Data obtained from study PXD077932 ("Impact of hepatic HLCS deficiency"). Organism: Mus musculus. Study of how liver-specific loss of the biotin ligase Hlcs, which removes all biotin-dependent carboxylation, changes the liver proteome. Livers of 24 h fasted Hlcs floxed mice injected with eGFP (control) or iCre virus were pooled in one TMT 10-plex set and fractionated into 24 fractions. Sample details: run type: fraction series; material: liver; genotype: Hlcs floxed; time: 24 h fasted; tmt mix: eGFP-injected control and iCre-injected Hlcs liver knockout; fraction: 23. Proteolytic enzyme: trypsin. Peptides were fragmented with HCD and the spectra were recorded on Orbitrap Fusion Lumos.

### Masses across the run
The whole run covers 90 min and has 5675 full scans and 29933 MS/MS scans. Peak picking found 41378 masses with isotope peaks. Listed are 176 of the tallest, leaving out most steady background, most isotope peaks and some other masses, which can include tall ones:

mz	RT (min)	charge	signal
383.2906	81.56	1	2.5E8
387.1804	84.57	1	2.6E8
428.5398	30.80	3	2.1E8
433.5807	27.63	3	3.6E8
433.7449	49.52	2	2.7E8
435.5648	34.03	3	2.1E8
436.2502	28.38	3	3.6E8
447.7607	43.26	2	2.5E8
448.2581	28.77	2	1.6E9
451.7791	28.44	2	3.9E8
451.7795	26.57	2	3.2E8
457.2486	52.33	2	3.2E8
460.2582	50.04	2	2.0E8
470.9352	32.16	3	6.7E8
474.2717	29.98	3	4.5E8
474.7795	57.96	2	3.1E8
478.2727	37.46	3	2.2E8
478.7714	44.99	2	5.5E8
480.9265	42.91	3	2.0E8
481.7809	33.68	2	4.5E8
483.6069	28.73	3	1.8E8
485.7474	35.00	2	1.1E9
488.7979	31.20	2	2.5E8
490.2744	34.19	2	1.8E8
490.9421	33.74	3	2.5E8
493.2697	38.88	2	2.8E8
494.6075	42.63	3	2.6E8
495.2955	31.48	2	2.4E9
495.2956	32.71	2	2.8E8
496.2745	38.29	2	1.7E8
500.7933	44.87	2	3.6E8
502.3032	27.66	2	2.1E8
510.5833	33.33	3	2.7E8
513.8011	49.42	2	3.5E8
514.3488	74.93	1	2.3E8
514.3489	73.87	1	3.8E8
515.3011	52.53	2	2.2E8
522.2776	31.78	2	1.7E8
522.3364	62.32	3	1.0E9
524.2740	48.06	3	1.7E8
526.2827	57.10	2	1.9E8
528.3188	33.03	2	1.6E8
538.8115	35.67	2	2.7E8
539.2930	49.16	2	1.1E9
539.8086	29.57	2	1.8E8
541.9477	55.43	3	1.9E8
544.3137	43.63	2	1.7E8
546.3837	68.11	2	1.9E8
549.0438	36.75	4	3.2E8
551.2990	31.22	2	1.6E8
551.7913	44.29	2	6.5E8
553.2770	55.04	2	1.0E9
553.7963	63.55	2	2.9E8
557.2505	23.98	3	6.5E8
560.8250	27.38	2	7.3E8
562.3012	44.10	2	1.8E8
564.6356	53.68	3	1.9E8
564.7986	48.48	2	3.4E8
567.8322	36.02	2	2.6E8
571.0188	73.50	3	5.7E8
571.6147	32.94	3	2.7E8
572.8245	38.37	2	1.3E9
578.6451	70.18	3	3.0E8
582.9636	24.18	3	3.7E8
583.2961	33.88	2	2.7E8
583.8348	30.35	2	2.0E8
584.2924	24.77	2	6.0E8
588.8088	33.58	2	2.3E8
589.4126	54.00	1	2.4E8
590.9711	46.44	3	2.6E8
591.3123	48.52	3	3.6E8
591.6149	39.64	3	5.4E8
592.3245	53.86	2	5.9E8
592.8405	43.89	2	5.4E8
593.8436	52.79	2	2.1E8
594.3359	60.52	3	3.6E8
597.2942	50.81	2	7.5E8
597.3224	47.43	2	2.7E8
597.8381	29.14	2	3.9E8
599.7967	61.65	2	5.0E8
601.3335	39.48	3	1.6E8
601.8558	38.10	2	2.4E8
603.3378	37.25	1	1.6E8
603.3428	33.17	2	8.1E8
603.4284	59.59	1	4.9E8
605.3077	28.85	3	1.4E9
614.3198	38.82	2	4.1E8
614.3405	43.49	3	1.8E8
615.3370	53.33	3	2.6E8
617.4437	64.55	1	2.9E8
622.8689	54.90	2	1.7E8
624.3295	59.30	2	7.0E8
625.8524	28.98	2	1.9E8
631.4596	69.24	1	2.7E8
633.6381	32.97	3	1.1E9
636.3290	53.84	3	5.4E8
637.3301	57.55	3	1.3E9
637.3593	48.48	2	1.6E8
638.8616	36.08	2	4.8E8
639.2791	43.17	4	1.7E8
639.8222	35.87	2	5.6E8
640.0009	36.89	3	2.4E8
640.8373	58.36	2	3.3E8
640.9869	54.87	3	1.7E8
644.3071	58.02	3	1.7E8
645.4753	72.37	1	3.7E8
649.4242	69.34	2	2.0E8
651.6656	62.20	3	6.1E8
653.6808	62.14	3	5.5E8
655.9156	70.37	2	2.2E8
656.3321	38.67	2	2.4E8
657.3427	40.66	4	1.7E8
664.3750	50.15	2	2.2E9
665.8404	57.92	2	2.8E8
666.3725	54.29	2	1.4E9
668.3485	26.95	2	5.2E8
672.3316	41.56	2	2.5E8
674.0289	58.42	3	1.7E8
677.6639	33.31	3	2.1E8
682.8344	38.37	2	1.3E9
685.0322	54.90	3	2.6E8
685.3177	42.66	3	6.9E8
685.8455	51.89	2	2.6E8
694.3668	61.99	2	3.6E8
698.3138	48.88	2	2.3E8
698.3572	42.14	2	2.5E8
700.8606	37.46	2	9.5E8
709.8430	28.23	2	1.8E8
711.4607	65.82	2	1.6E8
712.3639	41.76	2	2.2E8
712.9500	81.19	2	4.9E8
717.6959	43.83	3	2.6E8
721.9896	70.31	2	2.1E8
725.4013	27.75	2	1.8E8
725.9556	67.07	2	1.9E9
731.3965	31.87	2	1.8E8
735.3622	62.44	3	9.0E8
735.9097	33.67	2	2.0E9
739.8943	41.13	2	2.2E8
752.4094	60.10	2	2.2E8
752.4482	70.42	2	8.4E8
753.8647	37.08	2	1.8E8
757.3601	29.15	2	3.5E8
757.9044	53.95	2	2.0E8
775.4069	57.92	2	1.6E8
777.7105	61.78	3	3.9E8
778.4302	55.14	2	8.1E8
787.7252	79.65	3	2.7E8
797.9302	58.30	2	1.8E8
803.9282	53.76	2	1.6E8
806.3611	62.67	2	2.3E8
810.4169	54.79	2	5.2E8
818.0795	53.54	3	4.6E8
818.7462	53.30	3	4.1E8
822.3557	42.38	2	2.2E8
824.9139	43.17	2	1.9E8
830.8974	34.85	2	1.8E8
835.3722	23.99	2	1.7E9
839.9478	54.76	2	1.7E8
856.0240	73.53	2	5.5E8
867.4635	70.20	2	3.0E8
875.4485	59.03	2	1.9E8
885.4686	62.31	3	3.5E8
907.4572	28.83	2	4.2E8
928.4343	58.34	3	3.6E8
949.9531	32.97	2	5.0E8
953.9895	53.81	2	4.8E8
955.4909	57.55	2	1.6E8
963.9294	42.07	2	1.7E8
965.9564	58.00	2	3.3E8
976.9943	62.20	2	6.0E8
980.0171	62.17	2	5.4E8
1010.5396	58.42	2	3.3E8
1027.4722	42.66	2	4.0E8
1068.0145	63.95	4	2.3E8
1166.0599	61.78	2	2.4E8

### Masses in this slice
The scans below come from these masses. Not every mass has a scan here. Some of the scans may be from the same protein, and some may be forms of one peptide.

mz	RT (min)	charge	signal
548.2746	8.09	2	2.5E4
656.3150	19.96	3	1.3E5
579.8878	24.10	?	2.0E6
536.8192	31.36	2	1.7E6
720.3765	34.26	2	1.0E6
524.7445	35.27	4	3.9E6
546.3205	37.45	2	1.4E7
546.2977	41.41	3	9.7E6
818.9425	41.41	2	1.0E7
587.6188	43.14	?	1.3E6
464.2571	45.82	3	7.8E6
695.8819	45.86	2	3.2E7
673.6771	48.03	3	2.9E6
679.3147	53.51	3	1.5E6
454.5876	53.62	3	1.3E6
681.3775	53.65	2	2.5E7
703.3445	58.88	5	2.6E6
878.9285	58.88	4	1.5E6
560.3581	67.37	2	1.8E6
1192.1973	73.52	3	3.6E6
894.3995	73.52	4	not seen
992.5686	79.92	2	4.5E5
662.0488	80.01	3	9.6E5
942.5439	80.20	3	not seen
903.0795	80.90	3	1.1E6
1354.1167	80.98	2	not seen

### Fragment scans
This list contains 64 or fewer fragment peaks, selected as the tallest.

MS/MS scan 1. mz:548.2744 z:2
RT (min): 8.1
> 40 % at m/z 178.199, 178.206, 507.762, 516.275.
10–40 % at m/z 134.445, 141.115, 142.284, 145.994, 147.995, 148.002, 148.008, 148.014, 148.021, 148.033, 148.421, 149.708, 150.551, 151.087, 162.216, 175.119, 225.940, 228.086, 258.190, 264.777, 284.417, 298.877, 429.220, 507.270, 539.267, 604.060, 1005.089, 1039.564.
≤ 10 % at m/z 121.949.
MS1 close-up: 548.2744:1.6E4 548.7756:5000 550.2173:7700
Putative peptide: unidentified

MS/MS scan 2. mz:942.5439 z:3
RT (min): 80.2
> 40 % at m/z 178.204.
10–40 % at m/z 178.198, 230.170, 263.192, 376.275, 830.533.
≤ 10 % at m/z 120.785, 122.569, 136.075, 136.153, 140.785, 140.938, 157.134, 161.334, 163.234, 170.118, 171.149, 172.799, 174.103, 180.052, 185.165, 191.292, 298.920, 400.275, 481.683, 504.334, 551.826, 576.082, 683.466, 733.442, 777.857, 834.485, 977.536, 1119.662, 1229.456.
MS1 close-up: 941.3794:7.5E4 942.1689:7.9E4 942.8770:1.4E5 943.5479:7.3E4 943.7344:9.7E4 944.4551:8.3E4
Putative peptide: [+229.1629]-IILGGFSQGGALSLYTALTTQQK[+229.1629]
Confidence: high, 90%
From: Acyl-protein thioesterase 1 (Lypla1, P97823)
Fragment ions:
136.075: imm Y
230.170: intact tag
376.275: y1
504.334: y2
683.466: b5
733.442: y4
830.533: b6
834.485: y5
1119.662: y8

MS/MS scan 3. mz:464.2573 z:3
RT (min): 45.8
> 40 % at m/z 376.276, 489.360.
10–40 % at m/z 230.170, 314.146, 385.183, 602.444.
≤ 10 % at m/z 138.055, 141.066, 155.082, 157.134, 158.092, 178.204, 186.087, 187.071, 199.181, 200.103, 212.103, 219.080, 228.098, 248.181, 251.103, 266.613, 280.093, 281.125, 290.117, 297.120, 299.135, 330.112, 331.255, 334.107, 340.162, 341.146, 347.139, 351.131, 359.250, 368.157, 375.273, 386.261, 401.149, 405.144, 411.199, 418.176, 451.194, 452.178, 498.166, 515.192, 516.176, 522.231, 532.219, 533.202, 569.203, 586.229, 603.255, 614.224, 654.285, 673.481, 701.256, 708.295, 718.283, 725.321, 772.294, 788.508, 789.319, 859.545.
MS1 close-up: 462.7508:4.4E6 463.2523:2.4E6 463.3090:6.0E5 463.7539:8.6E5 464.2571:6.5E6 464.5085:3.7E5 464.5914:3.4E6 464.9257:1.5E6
Putative peptide: NAQAM[+15.9949]ADALLK[+229.1629]
Confidence: very high, 99%
From: Serine hydroxymethyltransferase, mitochondrial (Shmt2, Q9CZN7)
Fragment ions:
158.092: a2
186.087: b2
187.071: internal-AD
200.103: internal-AQ
219.080: internal-AM[+15.9949]
230.170: intact tag
290.117: internal-AM[+15.9949]A
297.120: b3-17
314.146: b3
334.107: internal-M[+15.9949]AD
347.139: internal-QAM[+15.9949]
359.250: y1-17
368.157: b4-17
376.276: y1
385.183: b4
405.144: internal-AM[+15.9949]AD
418.176: internal-AQAM[+15.9949]
489.360: y2
515.192: b5-17
532.219: b5
586.229: b6-17
602.444: y3
603.255: b6
654.285: b7-64
673.481: y4
701.256: b7-17
718.283: b7
725.321: b8-64
772.294: b8-17
788.508: y5
789.319: b8
859.545: y6

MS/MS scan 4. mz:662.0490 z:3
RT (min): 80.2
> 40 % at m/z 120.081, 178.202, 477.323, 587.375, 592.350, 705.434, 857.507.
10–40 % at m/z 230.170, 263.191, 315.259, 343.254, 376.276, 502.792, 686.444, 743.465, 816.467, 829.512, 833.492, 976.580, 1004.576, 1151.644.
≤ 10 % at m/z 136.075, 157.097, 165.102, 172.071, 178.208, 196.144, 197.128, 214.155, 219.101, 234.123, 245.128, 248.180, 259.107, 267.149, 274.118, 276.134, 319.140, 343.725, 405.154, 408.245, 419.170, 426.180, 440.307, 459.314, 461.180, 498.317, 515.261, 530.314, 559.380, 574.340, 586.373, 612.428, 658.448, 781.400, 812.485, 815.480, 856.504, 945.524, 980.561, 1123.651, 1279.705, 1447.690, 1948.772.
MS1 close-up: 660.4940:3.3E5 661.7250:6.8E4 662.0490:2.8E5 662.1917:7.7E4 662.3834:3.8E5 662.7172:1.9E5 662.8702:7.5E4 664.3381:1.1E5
Putative peptide: [+229.1629]-LPFVGNFFQIDTK[+229.1629]
Confidence: very high, 99%
From: Cytochrome P450 2J5 (Cyp2j5, O54749)
Fragment ions:
120.081: imm F
157.097: internal-VG
172.071: internal-GN
230.170: intact tag
245.128: internal-PF
276.134: internal-FQ
315.259: a1
319.140: internal-GNF
343.254: b1
376.276: y1
408.245: y5-18(2+)
440.307: b2
459.314: y2-18
477.323: y2
515.261: internal-PFVGN
559.380: a3
574.340: y3-18
587.375: b3
592.350: y3
658.448: a4
686.444: b4
705.434: y4
743.465: b5
815.480: y5-18
816.467: y5-17
829.512: a6
833.492: y5
857.507: b6
976.580: a7
980.561: y6
1004.576: b7
1123.651: a8
1151.644: b8
1279.705: b9

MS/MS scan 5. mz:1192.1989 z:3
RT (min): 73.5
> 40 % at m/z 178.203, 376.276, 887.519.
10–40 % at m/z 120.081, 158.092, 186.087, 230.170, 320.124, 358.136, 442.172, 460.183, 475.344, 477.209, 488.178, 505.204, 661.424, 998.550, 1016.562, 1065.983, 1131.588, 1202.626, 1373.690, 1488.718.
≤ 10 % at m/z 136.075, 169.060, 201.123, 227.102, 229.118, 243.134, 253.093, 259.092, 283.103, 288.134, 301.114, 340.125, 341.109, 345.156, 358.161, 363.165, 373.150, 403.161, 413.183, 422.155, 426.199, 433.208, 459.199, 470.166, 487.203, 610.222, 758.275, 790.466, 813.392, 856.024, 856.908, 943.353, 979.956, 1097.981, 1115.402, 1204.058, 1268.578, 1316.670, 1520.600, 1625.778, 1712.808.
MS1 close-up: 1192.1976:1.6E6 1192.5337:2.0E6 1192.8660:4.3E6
Putative peptide: NADGFIDLEEYIGDM[+15.9949]YSHDGNADEPEWVK[+229.1629]
Confidence: very high, 99%
From: Calumenin (Calu, O35887)
Fragment ions:
120.081: imm F
136.075: imm Y
158.092: a2
169.060: b2-17
186.087: b2
201.123: internal-ID-28
227.102: internal-EP
229.118: internal-ID
230.170: intact tag
243.134: internal-LE
253.093: internal-HD
259.092: internal-EE
283.103: b3-18
301.114: b3
320.124: internal-DGF
340.125: b4-18
341.109: b4-17
358.136: b4
358.161: internal-DLE
376.276: y1
413.183: internal-PEW
422.155: internal-EEY
433.208: internal-DGFI
475.344: y2
477.209: a5
487.203: internal-DLEE
488.178: b5-17
505.204: b5
661.424: y3
790.466: y4
813.392: y12(2+)
856.908: y13(2+)
887.519: y5
998.550: y6-18
1016.562: y6
1065.983: y17-64(2+)
1097.981: y17(2+)
1131.588: y7
1202.626: y8
1316.670: y9
1373.690: y10
1488.718: y11
1625.778: y12
1712.808: y13

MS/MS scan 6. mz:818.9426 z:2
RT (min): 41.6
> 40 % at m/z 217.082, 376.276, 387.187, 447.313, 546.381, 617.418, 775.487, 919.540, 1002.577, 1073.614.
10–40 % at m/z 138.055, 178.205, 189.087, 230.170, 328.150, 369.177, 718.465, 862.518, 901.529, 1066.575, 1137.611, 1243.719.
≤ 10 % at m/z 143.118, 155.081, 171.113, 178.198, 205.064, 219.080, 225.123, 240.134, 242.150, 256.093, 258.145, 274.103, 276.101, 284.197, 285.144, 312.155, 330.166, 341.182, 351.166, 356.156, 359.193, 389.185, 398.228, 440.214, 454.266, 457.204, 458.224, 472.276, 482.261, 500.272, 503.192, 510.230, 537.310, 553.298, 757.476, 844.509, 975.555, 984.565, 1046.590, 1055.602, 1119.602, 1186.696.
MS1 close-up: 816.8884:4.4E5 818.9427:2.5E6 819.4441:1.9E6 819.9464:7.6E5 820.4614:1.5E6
Putative peptide: SEIGIAM[+15.9949]GSGTAVAK[+229.1629]
Confidence: very high, 99%
From: Sarcoplasmic/endoplasmic reticulum calcium ATPase 2 (Atp2a2, O55143)
Fragment ions:
143.118: internal-IG-28
171.113: internal-IG
189.087: a2
205.064: internal-M[+15.9949]G
217.082: b2
219.080: internal-AM[+15.9949]
230.170: intact tag
242.150: internal-GIA
276.101: internal-AM[+15.9949]G
284.197: internal-IGI
312.155: b3-18
330.166: b3
359.193: a4
369.177: b4-18
376.276: y1
387.187: b4
389.185: internal-GIAM[+15.9949]
447.313: y2
472.276: a5
482.261: b5-18
500.272: b5
546.381: y3
553.298: b6-18
617.418: y4
718.465: y5
757.476: y6-18
775.487: y6
844.509: y7-18
862.518: y7
901.529: y8-18
919.540: y8
1002.577: y9-64
1066.575: y9
1073.614: y10-64
1119.602: y10-18
1137.611: y10
1186.696: y11-64
1243.719: y12-64

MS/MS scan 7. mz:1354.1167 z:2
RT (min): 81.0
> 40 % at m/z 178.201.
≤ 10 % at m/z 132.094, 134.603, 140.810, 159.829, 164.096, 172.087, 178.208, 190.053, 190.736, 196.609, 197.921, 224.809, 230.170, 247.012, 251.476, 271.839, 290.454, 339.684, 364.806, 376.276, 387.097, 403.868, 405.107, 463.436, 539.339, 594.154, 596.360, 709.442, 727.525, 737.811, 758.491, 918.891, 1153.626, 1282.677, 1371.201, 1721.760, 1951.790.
Putative peptide: [+42.0106]-M[+15.9949]EC[+57.0215]DLM[+15.9949]ETDILESLEDLGYK[+229.1629]
Confidence: high, 90%
From: Protein FAM98A (Fam98a, Q3TJZ6)
Fragment ions:
190.053: b1
230.170: intact tag
376.276: y1
539.339: y2
594.154: b4
596.360: y3
709.442: y4
1153.626: y8
1282.677: y9

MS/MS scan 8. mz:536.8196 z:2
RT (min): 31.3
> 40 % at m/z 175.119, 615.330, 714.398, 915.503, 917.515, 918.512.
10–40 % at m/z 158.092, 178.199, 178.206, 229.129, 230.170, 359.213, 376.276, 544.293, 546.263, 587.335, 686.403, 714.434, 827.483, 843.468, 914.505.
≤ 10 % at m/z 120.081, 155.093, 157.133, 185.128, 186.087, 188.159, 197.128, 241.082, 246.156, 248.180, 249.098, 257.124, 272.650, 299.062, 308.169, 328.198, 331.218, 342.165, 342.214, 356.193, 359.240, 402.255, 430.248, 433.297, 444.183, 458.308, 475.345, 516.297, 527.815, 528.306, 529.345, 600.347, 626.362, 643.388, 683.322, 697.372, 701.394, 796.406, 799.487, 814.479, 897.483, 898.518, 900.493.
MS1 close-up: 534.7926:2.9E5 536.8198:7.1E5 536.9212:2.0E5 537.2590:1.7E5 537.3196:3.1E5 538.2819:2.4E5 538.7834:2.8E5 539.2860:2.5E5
Putative peptide: [+229.1629]-EANAVLAR
Confidence: very high, 99%
From: RalBP1-associated Eps domain-containing protein 2 (Reps2, Q80XA6)
Fragment ions:
157.133: internal-LA-28
158.092: y1-17
175.119: y1
185.128: internal-LA
186.087: internal-AN
229.129: y2-17
230.170: intact tag
246.156: y2
257.124: internal-ANA
331.218: a1
342.214: y3-17
356.193: internal-ANAV
359.213: b1
359.240: y3
402.255: a2
430.248: b2
458.308: y4
516.297: a3
527.815: prec-18(2+)
528.306: prec-17(2+)
529.345: y5
544.293: b3
587.335: a4
615.330: b4
626.362: y6-17
643.388: y6
686.403: a5
697.372: b5-17
714.398: b5
799.487: a6
827.483: b6
898.518: b7

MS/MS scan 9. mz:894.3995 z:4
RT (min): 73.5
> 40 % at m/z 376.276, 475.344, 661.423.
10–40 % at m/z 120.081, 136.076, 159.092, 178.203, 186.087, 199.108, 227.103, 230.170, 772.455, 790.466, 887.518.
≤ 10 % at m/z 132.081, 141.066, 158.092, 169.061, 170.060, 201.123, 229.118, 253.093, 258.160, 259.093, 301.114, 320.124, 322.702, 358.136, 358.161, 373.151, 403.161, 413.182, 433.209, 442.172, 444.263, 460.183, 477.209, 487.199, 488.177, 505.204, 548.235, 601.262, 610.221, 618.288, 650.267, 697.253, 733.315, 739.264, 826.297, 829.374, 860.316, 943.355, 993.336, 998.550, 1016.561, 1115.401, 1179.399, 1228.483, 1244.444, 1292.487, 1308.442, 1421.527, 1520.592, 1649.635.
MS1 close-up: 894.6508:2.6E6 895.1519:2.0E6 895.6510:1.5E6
Same neutral mass as scan 5, in a different charge state and at about the same time. Shared peaks include scan 5's b4, b5, y1, y2, y3, y4, y5 and y6.
Putative peptide: NADGFIDLEEYIGDM[+15.9949]YSHDGNADEPEWVK[+229.1629]
Confidence: high, 90%
From: Calumenin (Calu, O35887)
Fragment ions:
120.081: imm F
136.076: imm Y
158.092: a2
159.092: imm W
169.061: b2-17
186.087: b2
199.108: internal-EP-28
201.123: internal-ID-28
227.103: internal-EP
229.118: internal-ID
230.170: intact tag
253.093: internal-HD
259.093: internal-EE
301.114: b3
320.124: internal-DGF
322.702: y3-17(2+)
358.136: b4
358.161: internal-DLE
376.276: y1
413.182: internal-PEW
433.209: internal-DGFI
444.263: y5(2+)
475.344: y2
477.209: a5
488.177: b5-17
505.204: b5
601.262: b6-17
618.288: b6
661.423: y3
733.315: b7
772.455: y4-18
790.466: y4
829.374: b8-17
887.518: y5
998.550: y6-18
1016.561: y6

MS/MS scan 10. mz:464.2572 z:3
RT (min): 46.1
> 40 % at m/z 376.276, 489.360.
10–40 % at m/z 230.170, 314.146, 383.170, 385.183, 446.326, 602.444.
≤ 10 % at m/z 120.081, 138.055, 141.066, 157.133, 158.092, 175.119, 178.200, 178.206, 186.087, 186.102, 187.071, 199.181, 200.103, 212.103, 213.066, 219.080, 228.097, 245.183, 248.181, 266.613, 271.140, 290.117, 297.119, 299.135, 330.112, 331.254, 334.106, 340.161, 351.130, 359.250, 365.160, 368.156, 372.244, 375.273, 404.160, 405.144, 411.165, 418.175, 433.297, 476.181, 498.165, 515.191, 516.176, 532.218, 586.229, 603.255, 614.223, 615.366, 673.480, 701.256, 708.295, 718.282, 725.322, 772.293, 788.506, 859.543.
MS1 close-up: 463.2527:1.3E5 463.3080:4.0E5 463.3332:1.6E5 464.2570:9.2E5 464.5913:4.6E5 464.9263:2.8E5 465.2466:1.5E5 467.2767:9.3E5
The same precursor as scan 3 and at about the same time. The peaks in common include that scan's b6, b7, y1, y2, y3, y4, y5 and y6.
Putative peptide: NAQAM[+15.9949]ADALLK[+229.1629]
Confidence: very high, 99%
From: Serine hydroxymethyltransferase, mitochondrial (Shmt2, Q9CZN7)
Fragment ions:
158.092: a2
186.087: b2
187.071: internal-AD
200.103: internal-AQ
219.080: internal-AM[+15.9949]
230.170: intact tag
245.183: y2(2+)
271.140: internal-AQA
290.117: internal-AM[+15.9949]A
297.119: b3-17
314.146: b3
334.106: internal-M[+15.9949]AD
359.250: y1-17
368.156: b4-17
376.276: y1
385.183: b4
405.144: internal-AM[+15.9949]AD
418.175: internal-AQAM[+15.9949]
489.360: y2
515.191: b5-17
532.218: b5
586.229: b6-17
602.444: y3
603.255: b6
673.480: y4
701.256: b7-17
718.282: b7
725.322: b8-64
772.293: b8-17
788.506: y5
859.543: y6

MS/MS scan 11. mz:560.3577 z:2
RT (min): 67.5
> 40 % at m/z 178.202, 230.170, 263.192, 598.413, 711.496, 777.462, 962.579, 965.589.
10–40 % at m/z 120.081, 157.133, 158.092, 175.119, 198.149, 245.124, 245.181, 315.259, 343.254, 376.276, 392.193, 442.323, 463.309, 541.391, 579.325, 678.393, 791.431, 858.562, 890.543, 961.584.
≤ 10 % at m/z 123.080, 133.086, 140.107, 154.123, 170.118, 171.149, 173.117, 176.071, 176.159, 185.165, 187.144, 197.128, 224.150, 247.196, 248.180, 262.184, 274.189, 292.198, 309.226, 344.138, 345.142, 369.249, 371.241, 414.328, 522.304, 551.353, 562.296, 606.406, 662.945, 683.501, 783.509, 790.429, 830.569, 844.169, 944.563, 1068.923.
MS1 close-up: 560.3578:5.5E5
Putative peptide: [+229.1629]-LVVGLFSR
Confidence: very high, 99%
From: Probable N-acetyltransferase family 8 member 5 (Nat8f5, Q9QXS8)
Fragment ions:
120.081: imm F
158.092: y1-17
175.119: y1
230.170: intact tag
245.124: y2-17
315.259: a1
343.254: b1
369.249: internal-VVGL
392.193: y3-17
414.328: a2
442.323: b2
522.304: y4
541.391: b3
551.353: prec-18(2+)
562.296: y5-17
579.325: y5
598.413: b4
678.393: y6
683.501: a5
711.496: b5
777.462: y7
830.569: a6
858.562: b6

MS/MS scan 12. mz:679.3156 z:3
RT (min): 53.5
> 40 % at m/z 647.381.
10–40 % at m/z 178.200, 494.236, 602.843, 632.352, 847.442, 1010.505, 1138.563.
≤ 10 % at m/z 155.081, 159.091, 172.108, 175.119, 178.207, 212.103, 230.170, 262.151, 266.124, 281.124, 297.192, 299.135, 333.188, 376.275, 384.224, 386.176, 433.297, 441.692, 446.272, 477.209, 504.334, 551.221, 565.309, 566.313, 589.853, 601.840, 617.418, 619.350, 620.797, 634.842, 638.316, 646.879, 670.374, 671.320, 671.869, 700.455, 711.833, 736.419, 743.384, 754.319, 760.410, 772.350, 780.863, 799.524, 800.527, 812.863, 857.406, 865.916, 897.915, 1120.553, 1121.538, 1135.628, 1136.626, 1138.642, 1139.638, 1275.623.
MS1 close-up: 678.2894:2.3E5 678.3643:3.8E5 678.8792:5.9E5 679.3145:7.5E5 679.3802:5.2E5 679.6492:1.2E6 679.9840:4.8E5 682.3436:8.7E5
Putative peptide: SGPGLSDM[+15.9949]HQYSQWLASR
Confidence: very high, 99%
From: Growth arrest-specific protein 2 (Gas2, P11862)
Fragment ions:
159.091: imm W
175.119: y1
212.103: internal-GPG
262.151: y2
281.124: b4-18
299.135: b4
333.188: y3
446.272: y4
632.352: y5
638.316: y10(2+)
711.833: y11(2+)
743.384: y6-17
760.410: y6
780.863: y13-64(2+)
812.863: y13(2+)
847.442: y7
865.916: y15-64(2+)
897.915: y15(2+)
1010.505: y8
1120.553: y9-18
1121.538: y9-17
1138.563: y9
1275.623: y10

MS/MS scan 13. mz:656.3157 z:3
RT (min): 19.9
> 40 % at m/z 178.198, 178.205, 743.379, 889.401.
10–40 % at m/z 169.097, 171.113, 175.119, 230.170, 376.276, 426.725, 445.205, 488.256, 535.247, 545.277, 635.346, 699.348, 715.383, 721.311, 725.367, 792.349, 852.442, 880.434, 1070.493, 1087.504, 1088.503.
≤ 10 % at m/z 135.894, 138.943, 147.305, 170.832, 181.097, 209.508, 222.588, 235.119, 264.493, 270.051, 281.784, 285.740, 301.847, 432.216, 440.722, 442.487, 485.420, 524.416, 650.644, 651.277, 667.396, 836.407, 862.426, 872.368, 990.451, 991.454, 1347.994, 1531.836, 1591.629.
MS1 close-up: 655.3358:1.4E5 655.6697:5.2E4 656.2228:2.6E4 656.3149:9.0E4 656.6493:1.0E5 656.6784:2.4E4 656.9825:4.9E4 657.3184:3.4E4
Putative peptide: [+229.1629]-EEGPTHPTPAADSGSER
Confidence: very high, 99%
From: PDCD10 and GCKIII kinases-associated protein 1 (Pgcka1, Q99K99)
Fragment ions:
169.097: internal-PA
175.119: y1
230.170: intact tag
235.119: internal-HP
440.722: b6(2+)
445.205: y9(2+)
488.256: b2
535.247: y5
545.277: b3
650.644: prec-17(3+)
715.383: a5
721.311: y7
725.367: b5-18
743.379: b5
792.349: y8
852.442: a6
862.426: b6-18
872.368: y9-17
880.434: b6
889.401: y9
990.451: y10
991.454: y10 M+1
1087.504: y11
1088.503: y11 M+1

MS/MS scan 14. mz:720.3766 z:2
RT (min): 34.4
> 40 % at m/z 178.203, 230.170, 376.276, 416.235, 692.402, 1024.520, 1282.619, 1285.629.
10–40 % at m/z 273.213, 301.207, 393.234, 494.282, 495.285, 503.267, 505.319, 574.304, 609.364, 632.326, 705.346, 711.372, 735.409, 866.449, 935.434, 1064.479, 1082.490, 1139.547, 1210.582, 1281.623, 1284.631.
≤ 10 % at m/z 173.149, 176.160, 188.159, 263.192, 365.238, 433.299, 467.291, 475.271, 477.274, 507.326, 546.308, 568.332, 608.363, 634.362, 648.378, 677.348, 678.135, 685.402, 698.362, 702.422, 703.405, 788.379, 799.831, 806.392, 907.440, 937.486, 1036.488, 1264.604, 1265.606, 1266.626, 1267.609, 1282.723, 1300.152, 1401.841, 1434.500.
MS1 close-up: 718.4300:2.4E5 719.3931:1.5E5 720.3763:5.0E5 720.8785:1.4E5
Putative peptide: [+229.1629]-ADSAMTEEK[+229.1629]
Confidence: very high, 99%
From: Solute carrier family 2, facilitated glucose transporter member 9 (Slc2a9, Q3T9X0)
Fragment ions:
230.170: intact tag
273.213: a1
301.207: b1
376.276: y1
416.235: b2
475.271: a3
503.267: b3
505.319: y2
546.308: a4
574.304: b4
634.362: y3
677.348: a5
705.346: b5
711.372: prec-18(2+)
735.409: y4
788.379: b6-18
806.392: b6
866.449: y5
907.440: a7
935.434: b7
937.486: y6
1024.520: y7
1036.488: a8
1064.479: b8
1139.547: y8

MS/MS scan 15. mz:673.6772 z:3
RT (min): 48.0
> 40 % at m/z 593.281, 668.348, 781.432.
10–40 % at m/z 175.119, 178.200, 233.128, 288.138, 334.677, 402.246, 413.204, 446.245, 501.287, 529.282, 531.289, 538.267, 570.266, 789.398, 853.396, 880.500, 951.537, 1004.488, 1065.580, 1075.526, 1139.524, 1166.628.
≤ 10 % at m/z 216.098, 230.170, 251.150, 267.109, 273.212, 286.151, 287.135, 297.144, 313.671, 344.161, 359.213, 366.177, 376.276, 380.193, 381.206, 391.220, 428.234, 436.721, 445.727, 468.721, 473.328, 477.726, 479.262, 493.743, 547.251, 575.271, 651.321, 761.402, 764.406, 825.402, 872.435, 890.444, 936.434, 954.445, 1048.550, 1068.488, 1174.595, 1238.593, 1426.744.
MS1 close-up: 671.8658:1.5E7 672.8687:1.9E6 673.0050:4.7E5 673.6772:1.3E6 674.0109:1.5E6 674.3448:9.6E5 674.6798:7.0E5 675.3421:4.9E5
Putative peptide: [+229.1629]-ESM[+15.9949]PYTNAVIHEVQR
Confidence: very high, 99%
From: Cytochrome P450 2J5 (Cyp2j5, O54749) (or a close relative)
Fragment ions:
175.119: y1
216.098: internal-TN
230.170: intact tag
251.150: internal-IH
267.109: internal-HE
286.151: y2-17
287.135: internal-TNA
334.677: y5(2+)
359.213: b1
366.177: internal-HEV
380.193: internal-IHE
391.220: y6(2+)
402.246: y3
428.234: b2-18
446.245: b2
479.262: internal-VIHE
529.282: b3-64
531.289: y4
547.251: internal-PYTNA
575.271: b3-18
593.281: b3
651.321: y5-17
668.348: y5
764.406: y6-17
781.432: y6
789.398: b5-64
825.402: a5
853.396: b5
880.500: y7
890.444: b6-64
936.434: b6-18
951.537: y8
954.445: b6
1004.488: b7-64
1048.550: y9-17
1065.580: y9
1068.488: b7
1075.526: b8-64
1139.524: b8
1166.628: y10
1174.595: b9-64
1238.593: b9
1426.744: y12

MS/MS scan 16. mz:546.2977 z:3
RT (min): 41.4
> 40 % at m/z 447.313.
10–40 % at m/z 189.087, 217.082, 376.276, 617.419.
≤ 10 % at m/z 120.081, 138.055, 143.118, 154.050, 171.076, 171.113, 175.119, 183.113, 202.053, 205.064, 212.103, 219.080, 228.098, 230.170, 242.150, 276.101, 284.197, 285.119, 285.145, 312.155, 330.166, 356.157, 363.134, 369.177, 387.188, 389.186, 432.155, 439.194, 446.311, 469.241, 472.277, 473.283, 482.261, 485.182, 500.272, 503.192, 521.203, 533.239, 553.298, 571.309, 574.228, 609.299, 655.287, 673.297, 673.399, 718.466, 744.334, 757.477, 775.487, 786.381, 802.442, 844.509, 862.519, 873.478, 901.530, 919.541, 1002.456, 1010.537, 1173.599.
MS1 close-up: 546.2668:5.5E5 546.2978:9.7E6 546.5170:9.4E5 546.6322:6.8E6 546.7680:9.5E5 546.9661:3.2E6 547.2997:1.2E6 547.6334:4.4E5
Same neutral mass as scan 6, in a different charge state and at about the same time. Shared peaks include that scan's b5, y1, y2, y4, y5, y6, y7 and y8.
Putative peptide: SEIGIAM[+15.9949]GSGTAVAK[+229.1629]
Confidence: very high, 99%
From: Sarcoplasmic/endoplasmic reticulum calcium ATPase 2 (Atp2a2, O55143)
Fragment ions:
143.118: internal-IG-28
171.113: internal-IG
189.087: a2
205.064: internal-M[+15.9949]G
217.082: b2
219.080: internal-AM[+15.9949]
230.170: intact tag
242.150: internal-GIA
276.101: internal-AM[+15.9949]G
284.197: internal-IGI
312.155: b3-18
330.166: b3
363.134: internal-AM[+15.9949]GS
369.177: b4-18
376.276: y1
387.188: b4
389.186: internal-GIAM[+15.9949]
447.313: y2
472.277: a5
482.261: b5-18
500.272: b5
553.298: b6-18
571.309: b6
617.419: y4
718.466: y5
757.477: y6-18
775.487: y6
844.509: y7-18
862.519: y7
901.530: y8-18
919.541: y8
1002.456: b11-18

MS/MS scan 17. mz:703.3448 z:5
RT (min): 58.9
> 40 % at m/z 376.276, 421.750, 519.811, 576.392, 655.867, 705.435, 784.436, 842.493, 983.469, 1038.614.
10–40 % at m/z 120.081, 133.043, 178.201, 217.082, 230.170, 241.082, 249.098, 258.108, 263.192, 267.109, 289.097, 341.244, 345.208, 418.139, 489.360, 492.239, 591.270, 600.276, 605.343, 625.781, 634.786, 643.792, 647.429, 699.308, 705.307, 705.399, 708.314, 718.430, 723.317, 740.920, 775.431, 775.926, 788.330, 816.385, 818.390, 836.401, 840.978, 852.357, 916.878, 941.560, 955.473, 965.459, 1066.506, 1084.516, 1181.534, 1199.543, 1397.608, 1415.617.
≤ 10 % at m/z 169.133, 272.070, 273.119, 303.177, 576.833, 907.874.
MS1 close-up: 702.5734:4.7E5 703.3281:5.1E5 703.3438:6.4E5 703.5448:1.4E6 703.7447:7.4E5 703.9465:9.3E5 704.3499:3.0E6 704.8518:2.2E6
Putative peptide: EHGRNELFTDSEC[+57.0215]QEISAVTGNPVHESLK[+229.1629]
Confidence: very high, 99%
From: Malonyl-CoA decarboxylase, mitochondrial (Mlycd, Q99J39)
Fragment ions:
120.081: imm F
133.043: imm C(cam)
217.082: internal-TD
230.170: intact tag
249.098: b2-18
258.108: internal-QE
267.109: b2
273.119: internal-TGN
289.097: internal-C[+57.0215]Q
376.276: y1
418.139: internal-EC[+57.0215]Q
421.750: y5(2+)
489.360: y2
492.239: b8(2+)
519.811: y7(2+)
576.392: y3
576.833: y8(2+)
591.270: b10-18(2+)
600.276: b10(2+)
605.343: y9(2+)
634.786: b11-18(2+)
643.792: b11(2+)
655.867: y10(2+)
699.308: b12-18(2+)
705.307: b6-18
705.399: y11(2+)
705.435: y4
708.314: b12(2+)
723.317: b6
740.920: y12(2+)
775.431: y13-18(2+)
775.926: y13-17(2+)
784.436: y13(2+)
788.330: b13(2+)
818.390: b7-18
836.401: b7
840.978: y14(2+)
842.493: y5
852.357: b14(2+)
907.874: b15-18(2+)
916.878: b15(2+)
941.560: y6
955.473: a8
965.459: b8-18
983.469: b8
1038.614: y7
1066.506: b9-18
1084.516: b9
1181.534: b10-18
1199.543: b10
1397.608: b12-18
1415.617: b12

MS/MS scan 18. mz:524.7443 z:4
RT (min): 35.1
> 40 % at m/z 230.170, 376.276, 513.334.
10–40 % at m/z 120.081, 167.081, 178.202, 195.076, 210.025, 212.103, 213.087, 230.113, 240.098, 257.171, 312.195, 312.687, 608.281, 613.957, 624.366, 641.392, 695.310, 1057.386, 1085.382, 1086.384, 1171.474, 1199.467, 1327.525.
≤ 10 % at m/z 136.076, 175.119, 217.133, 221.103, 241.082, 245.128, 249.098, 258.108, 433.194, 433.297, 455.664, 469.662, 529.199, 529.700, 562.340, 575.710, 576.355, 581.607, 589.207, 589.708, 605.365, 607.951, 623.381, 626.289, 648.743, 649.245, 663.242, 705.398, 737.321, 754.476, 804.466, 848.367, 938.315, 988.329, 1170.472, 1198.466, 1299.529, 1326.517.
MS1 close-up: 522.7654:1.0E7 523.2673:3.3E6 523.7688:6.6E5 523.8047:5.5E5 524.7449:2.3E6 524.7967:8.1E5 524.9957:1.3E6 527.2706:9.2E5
Putative peptide: no reliable match

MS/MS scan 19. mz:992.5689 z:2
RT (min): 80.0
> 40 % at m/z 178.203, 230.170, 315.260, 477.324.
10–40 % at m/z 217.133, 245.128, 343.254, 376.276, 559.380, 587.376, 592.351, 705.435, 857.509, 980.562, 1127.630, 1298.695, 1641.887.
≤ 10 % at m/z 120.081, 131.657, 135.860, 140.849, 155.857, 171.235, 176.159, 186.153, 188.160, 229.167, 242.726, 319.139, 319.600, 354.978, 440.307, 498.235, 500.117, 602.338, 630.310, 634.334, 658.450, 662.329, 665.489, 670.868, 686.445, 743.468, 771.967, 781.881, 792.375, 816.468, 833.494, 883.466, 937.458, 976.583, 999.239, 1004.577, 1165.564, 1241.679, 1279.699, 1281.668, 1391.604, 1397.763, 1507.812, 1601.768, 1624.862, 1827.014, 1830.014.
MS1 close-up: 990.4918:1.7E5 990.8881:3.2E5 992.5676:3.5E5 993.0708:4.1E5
Same neutral mass as scan 4, in a different charge state and at about the same time. Shared peaks include that scan's b7, b9, y1, y2, y3, y4, y5 and y6.
Putative peptide: [+229.1629]-LPFVGNFFQIDTK[+229.1629]
Confidence: very high, 99%
From: Cytochrome P450 2J5 (Cyp2j5, O54749)
Fragment ions:
120.081: imm F
217.133: internal-PF-28
230.170: intact tag
245.128: internal-PF
315.260: a1
319.139: internal-GNF
343.254: b1
376.276: y1
440.307: b2
477.324: y2
559.380: a3
587.376: b3
592.351: y3
658.450: a4
662.329: internal-PFVGNF
686.445: b4
705.435: y4
743.468: b5
816.468: y5-17
833.494: y5
857.509: b6
976.583: a7
980.562: y6
1004.577: b7
1127.630: y7
1241.679: y8
1279.699: b9
1281.668: y9-17
1298.695: y9
1397.763: y10
1507.812: b11
1624.862: y12-17
1641.887: y12

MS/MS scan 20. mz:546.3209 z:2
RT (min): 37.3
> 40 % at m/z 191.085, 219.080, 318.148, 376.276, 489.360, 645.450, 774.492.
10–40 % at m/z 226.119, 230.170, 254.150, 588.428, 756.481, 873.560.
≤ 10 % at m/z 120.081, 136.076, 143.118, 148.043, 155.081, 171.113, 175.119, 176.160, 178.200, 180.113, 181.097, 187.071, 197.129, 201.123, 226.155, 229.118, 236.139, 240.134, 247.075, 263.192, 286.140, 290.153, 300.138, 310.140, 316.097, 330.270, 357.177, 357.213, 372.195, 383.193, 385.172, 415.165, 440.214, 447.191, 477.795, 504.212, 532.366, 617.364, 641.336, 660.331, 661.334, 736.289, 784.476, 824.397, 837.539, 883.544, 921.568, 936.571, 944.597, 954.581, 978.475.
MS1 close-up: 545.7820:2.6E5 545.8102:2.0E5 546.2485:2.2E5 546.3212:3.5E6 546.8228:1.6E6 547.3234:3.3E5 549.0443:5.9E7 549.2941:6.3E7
Putative peptide: M[+15.9949]AVEGVLK[+229.1629]
Confidence: very high, 99%
From: von Willebrand factor A domain-containing protein 8 (Vwa8, Q8CC88)
Fragment ions:
143.118: internal-AV-28
155.081: b2-64
171.113: internal-AV
187.071: internal-EG
191.085: a2
201.123: internal-VE-28
219.080: b2
229.118: internal-VE
230.170: intact tag
254.150: b3-64
286.140: internal-VEG
290.153: a3
300.138: b3-18
318.148: b3
357.177: internal-AVEG
376.276: y1
383.193: b4-64
440.214: b5-64
447.191: b4
489.360: y2
504.212: b5
588.428: y3
645.450: y4
756.481: y5-18
774.492: y5
873.560: y6
944.597: y7

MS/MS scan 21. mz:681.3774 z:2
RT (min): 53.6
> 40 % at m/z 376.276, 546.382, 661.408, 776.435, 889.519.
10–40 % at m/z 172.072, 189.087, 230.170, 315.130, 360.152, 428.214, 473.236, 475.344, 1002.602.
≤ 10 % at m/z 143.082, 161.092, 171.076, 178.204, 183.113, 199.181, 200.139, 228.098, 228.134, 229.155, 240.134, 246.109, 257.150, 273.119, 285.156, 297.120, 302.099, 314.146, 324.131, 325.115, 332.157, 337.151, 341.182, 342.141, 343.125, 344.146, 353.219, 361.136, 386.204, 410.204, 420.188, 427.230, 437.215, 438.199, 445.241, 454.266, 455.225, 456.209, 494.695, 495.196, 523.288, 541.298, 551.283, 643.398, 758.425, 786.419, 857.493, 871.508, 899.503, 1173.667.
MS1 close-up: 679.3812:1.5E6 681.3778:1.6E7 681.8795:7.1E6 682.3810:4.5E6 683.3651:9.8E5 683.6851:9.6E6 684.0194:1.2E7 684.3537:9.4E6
Putative peptide: STGNLLDDAVK[+229.1629]
Confidence: very high, 99%
From: Growth arrest-specific protein 2 (Gas2, P11862)
Fragment ions:
161.092: a2
171.076: b2-18
172.072: internal-GN
189.087: b2
200.139: internal-NL-28
228.098: b3-18
228.134: internal-NL
230.170: intact tag
246.109: b3
273.119: internal-TGN
285.156: internal-GNL
302.099: internal-DDA
332.157: a4
342.141: b4-18
343.125: b4-17
344.146: internal-LDD
360.152: b4
376.276: y1
386.204: internal-TGNL
445.241: a5
455.225: b5-18
456.209: b5-17
473.236: b5
475.344: y2
546.382: y3
643.398: y4-18
661.408: y4
758.425: y5-18
776.435: y5
871.508: y6-18
889.519: y6
1002.602: y7
1173.667: y9

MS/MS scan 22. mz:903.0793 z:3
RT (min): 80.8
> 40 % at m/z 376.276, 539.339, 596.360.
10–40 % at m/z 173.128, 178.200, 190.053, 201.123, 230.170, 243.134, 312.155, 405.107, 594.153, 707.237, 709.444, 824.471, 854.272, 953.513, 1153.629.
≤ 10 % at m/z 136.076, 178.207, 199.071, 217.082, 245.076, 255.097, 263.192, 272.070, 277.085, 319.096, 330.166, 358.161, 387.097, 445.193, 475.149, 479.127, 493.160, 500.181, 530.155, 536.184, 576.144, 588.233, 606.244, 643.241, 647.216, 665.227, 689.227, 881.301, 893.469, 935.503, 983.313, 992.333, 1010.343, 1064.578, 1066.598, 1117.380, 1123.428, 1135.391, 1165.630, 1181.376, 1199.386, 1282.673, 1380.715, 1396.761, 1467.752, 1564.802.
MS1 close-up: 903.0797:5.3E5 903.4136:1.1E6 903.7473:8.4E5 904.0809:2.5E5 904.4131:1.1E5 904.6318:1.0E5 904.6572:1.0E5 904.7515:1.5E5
The same neutral mass as scan 7, in a different charge state and at about the same time. Recurring here: scan 7's b1, b4, y1, y2, y3, y4, y8 and y9.
Putative peptide: [+42.0106]-M[+15.9949]EC[+57.0215]DLM[+15.9949]ETDILESLEDLGYK[+229.1629]
Confidence: very high, 99%
From: Protein FAM98A (Fam98a, Q3TJZ6)
Fragment ions:
136.076: imm Y
173.128: internal-SL-28
190.053: b1
199.071: internal-TD-18
201.123: internal-SL
217.082: internal-TD
230.170: intact tag
243.134: internal-LE
245.076: internal-ED
255.097: b2-64
277.085: internal-M[+15.9949]E
312.155: internal-TDI-18
319.096: b2
330.166: internal-TDI
358.161: internal-LED
376.276: y1
387.097: internal-EC[+57.0215]D-18
405.107: internal-EC[+57.0215]D
445.193: internal-SLED
479.127: b3
493.160: internal-M[+15.9949]ETD
530.155: b4-64
536.184: internal-C[+57.0215]DLM[+15.9949]
539.339: y2
576.144: b4-18
594.153: b4
596.360: y3
643.241: b5-64
689.227: b5-18
707.237: b5
709.444: y4
824.471: y5
854.272: b6
935.503: y6-18
953.513: y6
983.313: b7
1066.598: y7
1135.391: b9-64
1153.629: y8
1181.376: b9-18
1199.386: b9
1282.673: y9

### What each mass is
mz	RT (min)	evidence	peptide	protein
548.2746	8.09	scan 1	unknown	-
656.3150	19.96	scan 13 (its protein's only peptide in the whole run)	[+229.1629]-EEGPTHPTPAADSGSER	Pgcka1 (rests on one peptide)
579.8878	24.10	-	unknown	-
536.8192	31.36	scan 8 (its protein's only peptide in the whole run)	[+229.1629]-EANAVLAR	Reps2 (rests on one peptide)
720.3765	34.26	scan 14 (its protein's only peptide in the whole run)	[+229.1629]-ADSAMTEEK[+229.1629]	Slc2a9 (rests on one peptide)
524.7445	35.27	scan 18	unknown	-
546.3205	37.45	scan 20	M[+15.9949]AVEGVLK[+229.1629]	Vwa8
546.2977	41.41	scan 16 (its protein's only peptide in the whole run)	SEIGIAM[+15.9949]GSGTAVAK[+229.1629]	Atp2a2 (rests on one peptide)
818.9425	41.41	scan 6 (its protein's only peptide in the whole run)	SEIGIAM[+15.9949]GSGTAVAK[+229.1629]	Atp2a2 (rests on one peptide)
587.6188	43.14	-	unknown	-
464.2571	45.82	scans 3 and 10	NAQAM[+15.9949]ADALLK[+229.1629]	Shmt2
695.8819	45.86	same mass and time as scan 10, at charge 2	NAQAM[+15.9949]ADALLK[+229.1629]	Shmt2
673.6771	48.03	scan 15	[+229.1629]-ESM[+15.9949]PYTNAVIHEVQR	Cyp2j5 (or a close relative)
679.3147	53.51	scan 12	SGPGLSDM[+15.9949]HQYSQWLASR	Gas2
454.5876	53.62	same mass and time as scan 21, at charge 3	STGNLLDDAVK[+229.1629]	Gas2
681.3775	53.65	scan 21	STGNLLDDAVK[+229.1629]	Gas2
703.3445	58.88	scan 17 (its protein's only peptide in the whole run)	EHGRNELFTDSEC[+57.0215]QEISAVTGNPVHESLK[+229.1629]	Mlycd (rests on one peptide)
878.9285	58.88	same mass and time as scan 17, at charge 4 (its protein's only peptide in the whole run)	EHGRNELFTDSEC[+57.0215]QEISAVTGNPVHESLK[+229.1629]	Mlycd (rests on one peptide)
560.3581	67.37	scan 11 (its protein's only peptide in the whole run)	[+229.1629]-LVVGLFSR	Nat8f5 (rests on one peptide)
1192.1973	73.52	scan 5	NADGFIDLEEYIGDM[+15.9949]YSHDGNADEPEWVK[+229.1629]	Calu
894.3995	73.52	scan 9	NADGFIDLEEYIGDM[+15.9949]YSHDGNADEPEWVK[+229.1629]	Calu
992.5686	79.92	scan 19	[+229.1629]-LPFVGNFFQIDTK[+229.1629]	Cyp2j5
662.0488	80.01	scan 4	[+229.1629]-LPFVGNFFQIDTK[+229.1629]	Cyp2j5
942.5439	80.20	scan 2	[+229.1629]-IILGGFSQGGALSLYTALTTQQK[+229.1629]	Lypla1
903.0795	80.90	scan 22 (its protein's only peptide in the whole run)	[+42.0106]-M[+15.9949]EC[+57.0215]DLM[+15.9949]ETDILESLEDLGYK[+229.1629]	Fam98a (rests on one peptide)
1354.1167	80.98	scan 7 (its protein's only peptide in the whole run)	[+42.0106]-M[+15.9949]EC[+57.0215]DLM[+15.9949]ETDILESLEDLGYK[+229.1629]	Fam98a (rests on one peptide)

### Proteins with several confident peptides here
- Scans 4, 15 and 19: 2 peptides of Cytochrome P450 2J5 (Cyp2j5, O54749). These scans cover residues 50-62 and 356-370 of its 501 residues. 1 of the peptides could also come from a close relative.
- Scans 12 and 21: 2 peptides of Growth arrest-specific protein 2 (Gas2, P11862). These scans cover residues 12-29 and 198-208 of its 314 residues.